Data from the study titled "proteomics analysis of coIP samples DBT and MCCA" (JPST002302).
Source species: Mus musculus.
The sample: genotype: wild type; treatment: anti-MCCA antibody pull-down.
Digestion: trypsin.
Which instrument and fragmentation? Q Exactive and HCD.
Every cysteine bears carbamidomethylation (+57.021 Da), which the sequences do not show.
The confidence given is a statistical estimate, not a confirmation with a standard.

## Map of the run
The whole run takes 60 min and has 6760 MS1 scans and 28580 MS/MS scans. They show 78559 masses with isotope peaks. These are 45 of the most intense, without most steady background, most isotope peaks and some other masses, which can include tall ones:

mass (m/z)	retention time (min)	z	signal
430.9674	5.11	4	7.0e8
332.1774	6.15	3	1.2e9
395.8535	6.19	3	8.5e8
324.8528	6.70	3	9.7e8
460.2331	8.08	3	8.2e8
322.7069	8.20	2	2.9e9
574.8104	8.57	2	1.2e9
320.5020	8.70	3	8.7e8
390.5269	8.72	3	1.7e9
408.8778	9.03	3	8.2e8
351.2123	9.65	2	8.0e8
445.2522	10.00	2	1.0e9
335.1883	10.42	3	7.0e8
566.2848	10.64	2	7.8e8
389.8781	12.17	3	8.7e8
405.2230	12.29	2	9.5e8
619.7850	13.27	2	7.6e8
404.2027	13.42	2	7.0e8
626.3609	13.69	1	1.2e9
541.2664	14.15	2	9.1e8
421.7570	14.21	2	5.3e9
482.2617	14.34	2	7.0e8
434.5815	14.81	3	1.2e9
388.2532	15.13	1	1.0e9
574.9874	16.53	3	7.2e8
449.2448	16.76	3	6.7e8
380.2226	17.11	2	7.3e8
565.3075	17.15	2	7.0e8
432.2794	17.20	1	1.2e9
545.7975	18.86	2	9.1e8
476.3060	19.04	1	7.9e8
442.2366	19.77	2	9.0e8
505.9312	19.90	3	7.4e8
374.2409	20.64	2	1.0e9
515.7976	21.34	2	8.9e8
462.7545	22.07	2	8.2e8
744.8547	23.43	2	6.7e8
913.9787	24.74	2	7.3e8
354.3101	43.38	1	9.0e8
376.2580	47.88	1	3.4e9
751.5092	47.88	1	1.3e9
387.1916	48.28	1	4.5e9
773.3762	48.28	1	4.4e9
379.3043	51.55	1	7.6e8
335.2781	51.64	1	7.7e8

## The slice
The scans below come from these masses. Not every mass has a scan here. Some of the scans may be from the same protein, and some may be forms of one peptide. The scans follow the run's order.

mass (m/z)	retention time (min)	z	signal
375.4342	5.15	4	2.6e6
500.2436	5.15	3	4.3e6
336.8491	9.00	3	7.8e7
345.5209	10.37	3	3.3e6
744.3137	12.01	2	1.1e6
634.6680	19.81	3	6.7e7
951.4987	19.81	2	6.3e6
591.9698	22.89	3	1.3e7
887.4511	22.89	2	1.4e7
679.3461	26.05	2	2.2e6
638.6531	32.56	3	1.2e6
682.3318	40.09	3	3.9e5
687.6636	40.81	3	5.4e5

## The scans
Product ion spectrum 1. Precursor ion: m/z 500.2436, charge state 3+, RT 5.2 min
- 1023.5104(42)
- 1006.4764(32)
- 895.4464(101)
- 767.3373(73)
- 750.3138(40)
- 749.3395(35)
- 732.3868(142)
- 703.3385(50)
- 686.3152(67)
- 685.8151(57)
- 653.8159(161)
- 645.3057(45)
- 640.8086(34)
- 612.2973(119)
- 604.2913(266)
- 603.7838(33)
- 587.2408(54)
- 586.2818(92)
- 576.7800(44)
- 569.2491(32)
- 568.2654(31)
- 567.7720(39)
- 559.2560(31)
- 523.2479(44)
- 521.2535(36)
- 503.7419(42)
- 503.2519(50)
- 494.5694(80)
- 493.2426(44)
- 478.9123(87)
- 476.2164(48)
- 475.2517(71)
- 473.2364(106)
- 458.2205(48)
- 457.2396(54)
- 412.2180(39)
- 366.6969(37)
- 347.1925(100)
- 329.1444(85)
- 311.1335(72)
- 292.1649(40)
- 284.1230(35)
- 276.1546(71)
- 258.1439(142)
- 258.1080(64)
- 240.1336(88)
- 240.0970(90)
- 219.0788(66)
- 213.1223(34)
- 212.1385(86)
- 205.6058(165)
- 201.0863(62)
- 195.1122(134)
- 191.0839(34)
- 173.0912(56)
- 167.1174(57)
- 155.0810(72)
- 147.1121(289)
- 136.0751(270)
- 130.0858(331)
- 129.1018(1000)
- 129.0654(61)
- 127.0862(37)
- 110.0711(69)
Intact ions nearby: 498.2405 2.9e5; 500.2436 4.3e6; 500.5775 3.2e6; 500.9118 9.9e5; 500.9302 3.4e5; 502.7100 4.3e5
Hits:
* KM[Oxidation]AEQYKEQAEK (confidence 99%)
Assignments: 129.1018 -> y1-H2O+, 130.0858 -> y1-NH3+, 136.0751 -> imm. Y, 147.1121 -> y1+, 173.0912 -> int(AE-CO), 191.0839 -> int(M[Oxidation]A-CO), 201.0863 -> int(AE), 212.1385 -> b2-CH4SO+, 219.0788 -> int(M[Oxidation]A), 240.0970 -> int(EQ-H2O), 258.1080 -> int(EQ), 258.1439 -> y2-H2O+, 276.1546 -> y2+, 292.1649 -> int(YK), 311.1335 -> int(AEQ-H2O), 329.1444 -> int(AEQ), 347.1925 -> y3+, 366.6969 -> y6++, 412.2180 -> b4-CH4SO+, 457.2396 -> y4-H2O+, 458.2205 -> y4-NH3+, 475.2517 -> y4+, 476.2164 -> b4+, 478.9123 -> prec-CH4SO+++, 494.5694 -> prec-NH3+++, 503.2519 -> y8-H2O++, 503.7419 -> b8-H2O++, 567.7720 -> b9-H2O++, 586.2818 -> y5-H2O+, 587.2408 -> b5-NH3+, 604.2913 -> y5+, 653.8159 -> y11-CH4SO++, 685.8151 -> y11++, 686.3152 -> y11++ isotope, 703.3385 -> b6-CH4SO+, 732.3868 -> y6+, 750.3138 -> b6-NH3+, 767.3373 -> b6+, 1006.4764 -> b8-H2O+, 1023.5104 -> y8+

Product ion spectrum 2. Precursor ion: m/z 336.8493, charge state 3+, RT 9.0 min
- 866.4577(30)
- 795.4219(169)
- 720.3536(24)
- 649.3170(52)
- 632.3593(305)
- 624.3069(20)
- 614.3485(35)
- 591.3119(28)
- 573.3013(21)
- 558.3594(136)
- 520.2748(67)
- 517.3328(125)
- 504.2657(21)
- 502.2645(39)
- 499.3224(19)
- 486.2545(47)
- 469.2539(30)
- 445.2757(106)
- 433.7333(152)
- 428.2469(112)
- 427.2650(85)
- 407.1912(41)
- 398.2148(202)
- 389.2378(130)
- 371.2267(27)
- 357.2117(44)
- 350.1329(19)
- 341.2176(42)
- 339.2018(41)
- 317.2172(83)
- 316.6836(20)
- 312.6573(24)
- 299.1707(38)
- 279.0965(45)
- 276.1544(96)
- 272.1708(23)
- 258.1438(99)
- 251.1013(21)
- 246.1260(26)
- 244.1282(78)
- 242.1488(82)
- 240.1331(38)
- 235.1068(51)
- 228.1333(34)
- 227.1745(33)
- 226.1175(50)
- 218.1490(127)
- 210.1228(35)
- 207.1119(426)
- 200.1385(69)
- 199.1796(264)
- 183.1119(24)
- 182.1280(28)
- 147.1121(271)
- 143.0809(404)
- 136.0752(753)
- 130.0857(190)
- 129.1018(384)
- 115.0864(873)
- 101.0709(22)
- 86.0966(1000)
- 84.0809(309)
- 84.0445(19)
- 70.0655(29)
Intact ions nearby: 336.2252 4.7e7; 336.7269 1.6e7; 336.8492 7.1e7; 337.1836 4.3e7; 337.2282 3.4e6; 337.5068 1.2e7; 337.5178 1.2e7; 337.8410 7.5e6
Hits:
* AAAYDKLEK (confidence 99%)
Assignments: 84.0445 -> imm. E-H2O, 84.0809 -> imm. K-NH3, 86.0966 -> imm. L/I, 115.0864 -> a2+, 129.1018 -> y1-H2O+, 130.0857 -> y1-NH3+, 136.0752 -> imm. Y, 143.0809 -> b2+, 147.1121 -> y1+, 207.1119 -> int(AY-CO), 235.1068 -> int(AY), 244.1282 -> int(DK), 251.1013 -> int(YD-CO), 258.1438 -> y2-H2O+, 276.1544 -> y2+, 279.0965 -> int(YD), 316.6836 -> y5++, 350.1329 -> int(AYD), 357.2117 -> int(DKL), 371.2267 -> y3-H2O+, 389.2378 -> y3+, 398.2148 -> y6++, 407.1912 -> int(YDK), 433.7333 -> y7++, 469.2539 -> y8++, 486.2545 -> int(DKLE), 499.3224 -> y4-H2O+, 517.3328 -> y4+, 520.2748 -> int(YDKL), 614.3485 -> y5-H2O+, 632.3593 -> y5+, 795.4219 -> y6+, 866.4577 -> y7+

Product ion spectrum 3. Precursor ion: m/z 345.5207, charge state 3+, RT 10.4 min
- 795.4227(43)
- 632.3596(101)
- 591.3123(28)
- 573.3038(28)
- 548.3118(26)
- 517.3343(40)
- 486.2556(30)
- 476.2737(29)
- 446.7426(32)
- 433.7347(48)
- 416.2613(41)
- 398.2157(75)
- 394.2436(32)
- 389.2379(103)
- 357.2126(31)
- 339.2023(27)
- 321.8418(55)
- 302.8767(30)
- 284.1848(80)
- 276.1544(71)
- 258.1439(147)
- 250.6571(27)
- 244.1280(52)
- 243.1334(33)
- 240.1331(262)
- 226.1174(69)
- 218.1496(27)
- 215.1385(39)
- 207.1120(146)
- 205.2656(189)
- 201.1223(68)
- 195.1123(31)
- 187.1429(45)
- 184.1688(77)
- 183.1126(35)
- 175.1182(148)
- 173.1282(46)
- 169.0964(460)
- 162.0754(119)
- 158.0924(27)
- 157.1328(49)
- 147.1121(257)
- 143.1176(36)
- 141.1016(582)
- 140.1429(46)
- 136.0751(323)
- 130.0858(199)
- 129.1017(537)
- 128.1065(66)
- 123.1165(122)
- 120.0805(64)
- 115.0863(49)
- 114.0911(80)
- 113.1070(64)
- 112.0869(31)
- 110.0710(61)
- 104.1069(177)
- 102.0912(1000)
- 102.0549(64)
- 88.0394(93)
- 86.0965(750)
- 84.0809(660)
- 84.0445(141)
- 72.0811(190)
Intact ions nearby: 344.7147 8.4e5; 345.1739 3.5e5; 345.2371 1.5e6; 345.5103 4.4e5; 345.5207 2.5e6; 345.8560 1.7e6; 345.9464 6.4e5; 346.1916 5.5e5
Against scan 2, the neutral mass is about 26.01 Da heavier. Recurring here: scan 2's y1+, y2+, y3+, y4+, y5+, y6+, y6++ and y7++. Moved by the same mass: scan 2's b2+ to 169.0964.
Hits:
* [Delta:H(2)C(2)]-AAAYDKLEK (confidence 80%)
Assignments: 84.0445 -> imm. E-H2O, 84.0809 -> imm. K-NH3, 86.0965 -> imm. L/I, 88.0394 -> imm. D, 102.0549 -> imm. E, 129.1017 -> y1-H2O+, 130.0858 -> y1-NH3+, 136.0751 -> imm. Y, 141.1016 -> a2+, 147.1121 -> y1+, 169.0964 -> b2+, 215.1385 -> int(LE-CO), 240.1331 -> b3+, 243.1334 -> int(LE), 244.1280 -> int(DK), 250.6571 -> y4-NH3++, 258.1439 -> y2-H2O+, 276.1544 -> y2+, 357.2126 -> int(DKL), 389.2379 -> y3+, 398.2157 -> y6++, 433.7347 -> y7++, 486.2556 -> int(DKLE), 517.3343 -> y4+, 632.3596 -> y5+, 795.4227 -> y6+

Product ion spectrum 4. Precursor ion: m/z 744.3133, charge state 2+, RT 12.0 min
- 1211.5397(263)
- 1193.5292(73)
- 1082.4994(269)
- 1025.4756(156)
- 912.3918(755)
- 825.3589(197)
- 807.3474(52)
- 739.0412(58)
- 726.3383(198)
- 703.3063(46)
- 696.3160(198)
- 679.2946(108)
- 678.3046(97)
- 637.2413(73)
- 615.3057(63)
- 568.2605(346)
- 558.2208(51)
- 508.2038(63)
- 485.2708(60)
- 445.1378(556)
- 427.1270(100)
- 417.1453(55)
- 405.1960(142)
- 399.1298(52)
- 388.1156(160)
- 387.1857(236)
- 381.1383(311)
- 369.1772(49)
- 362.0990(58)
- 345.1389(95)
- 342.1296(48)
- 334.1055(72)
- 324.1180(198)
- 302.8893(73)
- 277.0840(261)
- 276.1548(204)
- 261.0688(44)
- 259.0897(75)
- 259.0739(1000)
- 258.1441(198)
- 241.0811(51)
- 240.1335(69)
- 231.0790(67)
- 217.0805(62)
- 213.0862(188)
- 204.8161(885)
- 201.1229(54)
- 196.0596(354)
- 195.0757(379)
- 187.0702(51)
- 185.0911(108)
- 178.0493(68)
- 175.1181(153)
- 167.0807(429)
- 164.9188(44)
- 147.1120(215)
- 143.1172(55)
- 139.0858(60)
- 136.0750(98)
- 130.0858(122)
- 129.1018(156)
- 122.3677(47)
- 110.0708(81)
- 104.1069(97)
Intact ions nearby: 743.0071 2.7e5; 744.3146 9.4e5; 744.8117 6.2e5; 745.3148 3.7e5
Hits:
* EM[Oxidation]EGLSQ[Deamidated]QYEEK (confidence 99%)
Assignments: 129.1018 -> y1-H2O+, 130.0858 -> y1-NH3+, 136.0750 -> imm. Y, 147.1120 -> y1+, 187.0702 -> int(EG), 201.1229 -> int(LS), 213.0862 -> b2-CH4SO+, 217.0805 -> int(SQ[Deamidated]), 241.0811 -> int(EE-H2O), 258.1441 -> y2-H2O+, 259.0739 -> b2-H2O+, 259.0897 -> int(EE), 276.1548 -> y2+, 277.0840 -> b2+, 334.1055 -> int(M[Oxidation]EG), 342.1296 -> b3-CH4SO+, 345.1389 -> int(SQ[Deamidated]Q), 387.1857 -> y3-H2O+, 388.1156 -> b3-H2O+, 405.1960 -> y3+, 445.1378 -> b4-H2O+, 508.2038 -> int(SQ[Deamidated]QY), 558.2208 -> b5-H2O+, 568.2605 -> y4+, 678.3046 -> y5-H2O+, 679.2946 -> y5-NH3+, 696.3160 -> y5+, 807.3474 -> y6-H2O+, 825.3589 -> y6+, 912.3918 -> y7+, 1025.4756 -> y8+, 1082.4994 -> y9+, 1193.5292 -> y10-H2O+, 1211.5397 -> y10+

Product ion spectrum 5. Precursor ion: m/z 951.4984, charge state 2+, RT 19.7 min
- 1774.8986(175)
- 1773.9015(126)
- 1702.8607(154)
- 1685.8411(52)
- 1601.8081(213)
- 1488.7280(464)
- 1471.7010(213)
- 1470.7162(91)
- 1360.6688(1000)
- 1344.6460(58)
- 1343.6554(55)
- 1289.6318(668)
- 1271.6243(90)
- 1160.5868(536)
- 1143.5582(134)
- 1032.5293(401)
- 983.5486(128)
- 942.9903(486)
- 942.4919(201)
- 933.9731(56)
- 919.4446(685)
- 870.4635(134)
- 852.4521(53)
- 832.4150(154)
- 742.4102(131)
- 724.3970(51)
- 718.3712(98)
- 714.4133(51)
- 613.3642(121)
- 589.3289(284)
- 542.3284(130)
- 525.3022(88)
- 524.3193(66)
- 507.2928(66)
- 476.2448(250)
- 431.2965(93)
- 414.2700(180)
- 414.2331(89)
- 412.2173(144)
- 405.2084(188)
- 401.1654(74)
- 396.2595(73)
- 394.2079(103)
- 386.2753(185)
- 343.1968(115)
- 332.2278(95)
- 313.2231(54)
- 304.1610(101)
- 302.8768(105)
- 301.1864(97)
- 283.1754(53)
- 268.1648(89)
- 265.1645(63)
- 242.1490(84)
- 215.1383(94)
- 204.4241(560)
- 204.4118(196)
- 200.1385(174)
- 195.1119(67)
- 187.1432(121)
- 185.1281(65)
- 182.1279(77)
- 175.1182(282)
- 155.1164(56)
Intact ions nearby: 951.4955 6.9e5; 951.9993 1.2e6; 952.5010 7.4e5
Hits:
* KATLQAEQLSNELATER (confidence 99%)
Assignments: 175.1182 -> y1+, 182.1279 -> b2-H2O+, 185.1281 -> int(LA), 187.1432 -> int(TL-CO), 200.1385 -> b2+, 215.1383 -> int(TL), 242.1490 -> int(LQ), 283.1754 -> b3-H2O+, 301.1864 -> b3+, 304.1610 -> y2+, 343.1968 -> int(TLQ), 386.2753 -> a4+, 396.2595 -> b4-H2O+, 405.2084 -> y3+, 414.2331 -> int(ATLQ), 414.2700 -> b4+, 476.2448 -> y4+, 524.3193 -> b5-H2O+, 525.3022 -> b5-NH3+, 542.3284 -> b5+, 589.3289 -> y5+, 613.3642 -> b6+, 714.4133 -> a7+, 718.3712 -> y6+, 724.3970 -> b7-H2O+, 742.4102 -> b7+, 832.4150 -> y7+, 852.4521 -> b8-H2O+, 870.4635 -> b8+, 919.4446 -> y8+, 942.4919 -> prec-H2O++, 942.9903 -> prec-NH3++, 983.5486 -> b9+, 1032.5293 -> y9+, 1143.5582 -> y10-NH3+, 1160.5868 -> y10+, 1271.6243 -> y11-H2O+, 1289.6318 -> y11+, 1360.6688 -> y12+, 1470.7162 -> y13-H2O+, 1471.7010 -> y13-NH3+, 1488.7280 -> y13+, 1601.8081 -> y14+, 1685.8411 -> y15-NH3+, 1702.8607 -> y15+, 1773.9015 -> y16+, 1774.8986 -> y16+ isotope

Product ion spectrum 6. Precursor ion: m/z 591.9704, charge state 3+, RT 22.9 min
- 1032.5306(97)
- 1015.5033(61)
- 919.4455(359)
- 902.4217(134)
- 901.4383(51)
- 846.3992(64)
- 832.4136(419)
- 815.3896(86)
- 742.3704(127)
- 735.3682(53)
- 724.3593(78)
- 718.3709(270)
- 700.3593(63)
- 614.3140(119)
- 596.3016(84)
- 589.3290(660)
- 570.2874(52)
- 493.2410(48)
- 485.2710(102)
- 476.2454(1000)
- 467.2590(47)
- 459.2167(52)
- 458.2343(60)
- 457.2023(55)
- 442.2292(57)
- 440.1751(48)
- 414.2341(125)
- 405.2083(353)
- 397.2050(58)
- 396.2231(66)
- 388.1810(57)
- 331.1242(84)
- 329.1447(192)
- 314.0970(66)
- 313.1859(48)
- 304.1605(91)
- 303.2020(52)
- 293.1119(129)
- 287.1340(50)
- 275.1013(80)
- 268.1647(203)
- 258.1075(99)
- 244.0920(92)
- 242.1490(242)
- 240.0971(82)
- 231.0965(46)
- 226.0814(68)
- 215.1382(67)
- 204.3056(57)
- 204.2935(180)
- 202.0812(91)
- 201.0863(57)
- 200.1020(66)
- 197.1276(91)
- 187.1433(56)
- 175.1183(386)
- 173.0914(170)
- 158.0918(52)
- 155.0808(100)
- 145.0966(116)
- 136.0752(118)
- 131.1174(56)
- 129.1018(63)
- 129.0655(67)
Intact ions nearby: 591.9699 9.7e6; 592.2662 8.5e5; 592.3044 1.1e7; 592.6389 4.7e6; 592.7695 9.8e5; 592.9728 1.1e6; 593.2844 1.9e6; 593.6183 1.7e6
Compared with scan 5, the neutral mass is about 128.09 Da lighter. The peaks in common include that scan's y2+, y3+, y4+, y5+, y6+, y7+, y8+ and y9+. Shifted by that mass: that scan's b3+ to 173.0914 (b2+ here), b5+ to 414.2341 (b4+ here), b6+ to 485.2710 (b5+ here), b7+ to 614.3140 (b6+ here), b8+ to 742.3704 (b7+ here).
Hits:
* ATLQAEQLSNELATER (confidence 99%)
Assignments: 145.0966 -> a2+, 155.0808 -> b2-H2O+, 158.0918 -> y1-NH3+, 173.0914 -> b2+, 175.1183 -> y1+, 187.1433 -> int(TL-CO), 197.1276 -> int(TL-H2O), 200.1020 -> int(QA), 201.0863 -> int(AE), 202.0812 -> int(SN), 215.1382 -> int(TL), 226.0814 -> int(NE-H2O), 231.0965 -> int(TE), 240.0971 -> int(EQ-H2O), 242.1490 -> int(LQ), 244.0920 -> int(NE), 258.1075 -> int(EQ), 268.1647 -> b3-H2O+, 287.1340 -> y2-NH3+, 304.1605 -> y2+, 313.1859 -> int(LQA), 329.1447 -> int(QAE), 331.1242 -> int(SNE), 388.1810 -> y3-NH3+, 396.2231 -> b4-H2O+, 397.2050 -> b4-NH3+, 405.2083 -> y3+, 414.2341 -> b4+, 442.2292 -> int(LQAE), 457.2023 -> int(QAEQ), 458.2343 -> y4-H2O+, 459.2167 -> y4-NH3+, 467.2590 -> b5-H2O+, 476.2454 -> y4+, 485.2710 -> b5+, 589.3290 -> y5+, 596.3016 -> b6-H2O+, 614.3140 -> b6+, 700.3593 -> y6-H2O+, 718.3709 -> y6+, 724.3593 -> b7-H2O+, 742.3704 -> b7+, 815.3896 -> y7-NH3+, 832.4136 -> y7+, 901.4383 -> y8-H2O+, 902.4217 -> y8-NH3+, 919.4455 -> y8+, 1015.5033 -> y9-NH3+, 1032.5306 -> y9+

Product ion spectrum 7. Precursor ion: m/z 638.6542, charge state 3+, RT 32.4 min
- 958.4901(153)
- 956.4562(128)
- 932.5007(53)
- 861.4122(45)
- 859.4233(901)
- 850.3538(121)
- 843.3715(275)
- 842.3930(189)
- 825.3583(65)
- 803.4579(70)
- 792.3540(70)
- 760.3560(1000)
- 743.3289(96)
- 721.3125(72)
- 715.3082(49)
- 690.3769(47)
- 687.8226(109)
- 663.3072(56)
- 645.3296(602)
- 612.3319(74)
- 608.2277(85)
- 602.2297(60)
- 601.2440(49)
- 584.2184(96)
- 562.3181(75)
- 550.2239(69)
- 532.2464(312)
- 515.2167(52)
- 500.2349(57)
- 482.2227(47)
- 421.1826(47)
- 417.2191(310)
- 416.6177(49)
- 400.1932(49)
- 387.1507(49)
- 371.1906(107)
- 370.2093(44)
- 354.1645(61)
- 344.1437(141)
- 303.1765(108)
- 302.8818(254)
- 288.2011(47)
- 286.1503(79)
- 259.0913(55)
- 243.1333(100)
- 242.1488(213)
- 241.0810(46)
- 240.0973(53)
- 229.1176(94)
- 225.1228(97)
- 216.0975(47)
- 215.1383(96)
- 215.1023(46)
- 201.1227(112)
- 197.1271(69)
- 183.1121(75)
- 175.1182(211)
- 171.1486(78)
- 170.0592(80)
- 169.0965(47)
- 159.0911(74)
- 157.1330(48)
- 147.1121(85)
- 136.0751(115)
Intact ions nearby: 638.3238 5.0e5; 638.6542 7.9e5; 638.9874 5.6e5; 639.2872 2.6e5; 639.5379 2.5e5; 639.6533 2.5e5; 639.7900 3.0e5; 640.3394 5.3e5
Hits:
* LQQ[Deamidated]ELDDLVVDLDNQR (confidence 85%)
* LQ[Deamidated]QELDDLVVDLDNQR (confidence 10%)
Localization is not certain.
Assignments (best match): 175.1182 -> y1+, 201.1227 -> int(LD-CO), 215.1023 -> int(VD), 215.1383 -> int(EL-CO), 225.1228 -> b2-NH3+, 229.1176 -> int(LD), 241.0810 -> int(Q[Deamidated]E-H2O), 242.1488 -> b2+, 243.1333 -> int(EL), 259.0913 -> int(Q[Deamidated]E), 286.1503 -> y2-NH3+, 303.1765 -> y2+, 344.1437 -> int(LDD), 354.1645 -> b3-NH3+, 371.1906 -> b3+, 387.1507 -> int(QQ[Deamidated]E), 400.1932 -> y3-NH3+, 417.2191 -> y3+, 482.2227 -> b4-H2O+, 500.2349 -> b4+, 515.2167 -> y4-NH3+, 532.2464 -> y4+, 645.3296 -> y5+, 743.3289 -> y6-NH3+, 760.3560 -> y6+, 825.3583 -> b7-H2O+, 842.3930 -> y7-NH3+, 843.3715 -> b7+, 859.4233 -> y7+, 956.4562 -> b8+, 958.4901 -> y8+

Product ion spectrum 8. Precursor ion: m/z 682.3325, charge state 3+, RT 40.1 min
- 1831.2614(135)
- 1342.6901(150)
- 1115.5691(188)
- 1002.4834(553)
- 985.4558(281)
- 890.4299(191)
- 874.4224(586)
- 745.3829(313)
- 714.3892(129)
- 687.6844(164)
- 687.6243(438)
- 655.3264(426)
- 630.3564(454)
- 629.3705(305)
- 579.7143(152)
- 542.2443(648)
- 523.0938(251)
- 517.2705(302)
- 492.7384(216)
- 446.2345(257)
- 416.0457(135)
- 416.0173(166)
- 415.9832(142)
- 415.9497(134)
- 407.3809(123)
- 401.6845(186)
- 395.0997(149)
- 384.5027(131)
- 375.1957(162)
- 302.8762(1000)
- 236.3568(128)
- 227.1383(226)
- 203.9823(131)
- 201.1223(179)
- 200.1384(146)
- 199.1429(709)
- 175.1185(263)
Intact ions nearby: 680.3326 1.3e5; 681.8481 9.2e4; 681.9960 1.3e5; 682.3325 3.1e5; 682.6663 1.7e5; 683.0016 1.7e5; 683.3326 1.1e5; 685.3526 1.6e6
Hits:
* [Delta:H(2)C(2)]-SLEADLM[Oxidation]QLQEDLAAAER (confidence 80%)
Assignments: 175.1185 -> y1+, 199.1429 -> a2+, 227.1383 -> b2+, 375.1957 -> y3+, 446.2345 -> y4+, 492.7384 -> y9-H2O++, 517.2705 -> y5+, 542.2443 -> b5+, 630.3564 -> y6+, 655.3264 -> b6+, 745.3829 -> y7+, 874.4224 -> y8+, 985.4558 -> y9-NH3+, 1002.4834 -> y9+, 1115.5691 -> y10+

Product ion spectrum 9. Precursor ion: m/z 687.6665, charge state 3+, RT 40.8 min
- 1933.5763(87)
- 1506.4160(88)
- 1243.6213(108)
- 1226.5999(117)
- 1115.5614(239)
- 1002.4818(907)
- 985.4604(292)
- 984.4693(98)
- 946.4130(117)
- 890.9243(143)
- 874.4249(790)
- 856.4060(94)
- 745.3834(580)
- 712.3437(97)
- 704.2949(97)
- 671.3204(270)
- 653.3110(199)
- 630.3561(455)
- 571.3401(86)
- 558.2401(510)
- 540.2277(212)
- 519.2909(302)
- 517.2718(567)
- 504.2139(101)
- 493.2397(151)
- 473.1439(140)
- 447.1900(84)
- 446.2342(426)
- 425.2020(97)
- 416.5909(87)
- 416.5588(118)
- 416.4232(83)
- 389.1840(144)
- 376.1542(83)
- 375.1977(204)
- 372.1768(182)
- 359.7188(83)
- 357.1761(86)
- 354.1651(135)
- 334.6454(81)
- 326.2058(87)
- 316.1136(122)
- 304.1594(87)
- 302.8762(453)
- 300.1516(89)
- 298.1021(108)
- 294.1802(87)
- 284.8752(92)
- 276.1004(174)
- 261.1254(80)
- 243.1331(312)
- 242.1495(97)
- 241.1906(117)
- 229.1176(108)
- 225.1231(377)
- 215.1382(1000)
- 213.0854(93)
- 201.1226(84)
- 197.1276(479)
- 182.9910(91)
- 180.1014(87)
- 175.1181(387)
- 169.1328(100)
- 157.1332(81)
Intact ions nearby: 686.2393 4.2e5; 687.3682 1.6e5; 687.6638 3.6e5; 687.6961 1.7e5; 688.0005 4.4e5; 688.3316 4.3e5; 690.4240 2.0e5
Hits:
* [Acetyl]-SLEADLM[Oxidation]QLQEDLAAAER (confidence 85%)
Assignments: 175.1181 -> y1+, 201.1226 -> int(DL-CO), 215.1382 -> a2+, 225.1231 -> b2-H2O+, 229.1176 -> int(DL), 242.1495 -> int(QL), 243.1331 -> b2+, 261.1254 -> int(LM[Oxidation]), 276.1004 -> int(M[Oxidation]Q), 298.1021 -> int(EAD-H2O), 304.1594 -> y2+, 316.1136 -> int(EAD), 354.1651 -> b3-H2O+, 372.1768 -> b3+, 375.1977 -> y3+, 376.1542 -> int(DLM[Oxidation]), 389.1840 -> int(LM[Oxidation]Q), 425.2020 -> b4-H2O+, 446.2342 -> y4+, 447.1900 -> int(ADLM[Oxidation]), 504.2139 -> int(DLM[Oxidation]Q), 517.2718 -> y5+, 540.2277 -> b5-H2O+, 558.2401 -> b5+, 630.3561 -> y6+, 653.3110 -> b6-H2O+, 671.3204 -> b6+, 745.3834 -> y7+, 856.4060 -> y8-H2O+, 874.4249 -> y8+, 946.4130 -> b8+, 984.4693 -> y9-H2O+, 985.4604 -> y9-NH3+, 1002.4818 -> y9+, 1115.5614 -> y10+, 1226.5999 -> y11-NH3+, 1243.6213 -> y11+

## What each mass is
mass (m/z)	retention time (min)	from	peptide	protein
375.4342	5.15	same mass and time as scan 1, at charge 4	KM[Oxidation]AEQYKEQAEK	Myh11
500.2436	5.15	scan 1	KM[Oxidation]AEQYKEQAEK	Myh11
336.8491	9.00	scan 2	AAAYDKLEK	Myh11
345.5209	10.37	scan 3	[Delta:H(2)C(2)]-AAAYDKLEK (uncertain)	Myh11, if the peptide is right
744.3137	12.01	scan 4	EM[Oxidation]EGLSQ[Deamidated]QYEEK	Myh11
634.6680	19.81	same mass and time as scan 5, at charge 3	KATLQAEQLSNELATER	Myh11
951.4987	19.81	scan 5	KATLQAEQLSNELATER	Myh11
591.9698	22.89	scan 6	ATLQAEQLSNELATER	Myh11
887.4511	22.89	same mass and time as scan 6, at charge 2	ATLQAEQLSNELATER	Myh11
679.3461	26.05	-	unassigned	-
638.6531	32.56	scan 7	LQQ[Deamidated]ELDDLVVDLDNQR (site uncertain)	Myh11
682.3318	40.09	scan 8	[Delta:H(2)C(2)]-SLEADLM[Oxidation]QLQEDLAAAER (uncertain)	Myh11, if the peptide is right
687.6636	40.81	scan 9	[Acetyl]-SLEADLM[Oxidation]QLQEDLAAAER	Myh11

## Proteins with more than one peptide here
- Scans 1, 2, 4, 5, 6, 7 and 9: 7 peptides of Myosin-11 (Myh11, O08638). These scans cover residues 1400-1420, 1425-1440, 1684-1701, 1761-1777 and 1863-1874 of its 1972 residues. Scans 3 and 8 may belong here too.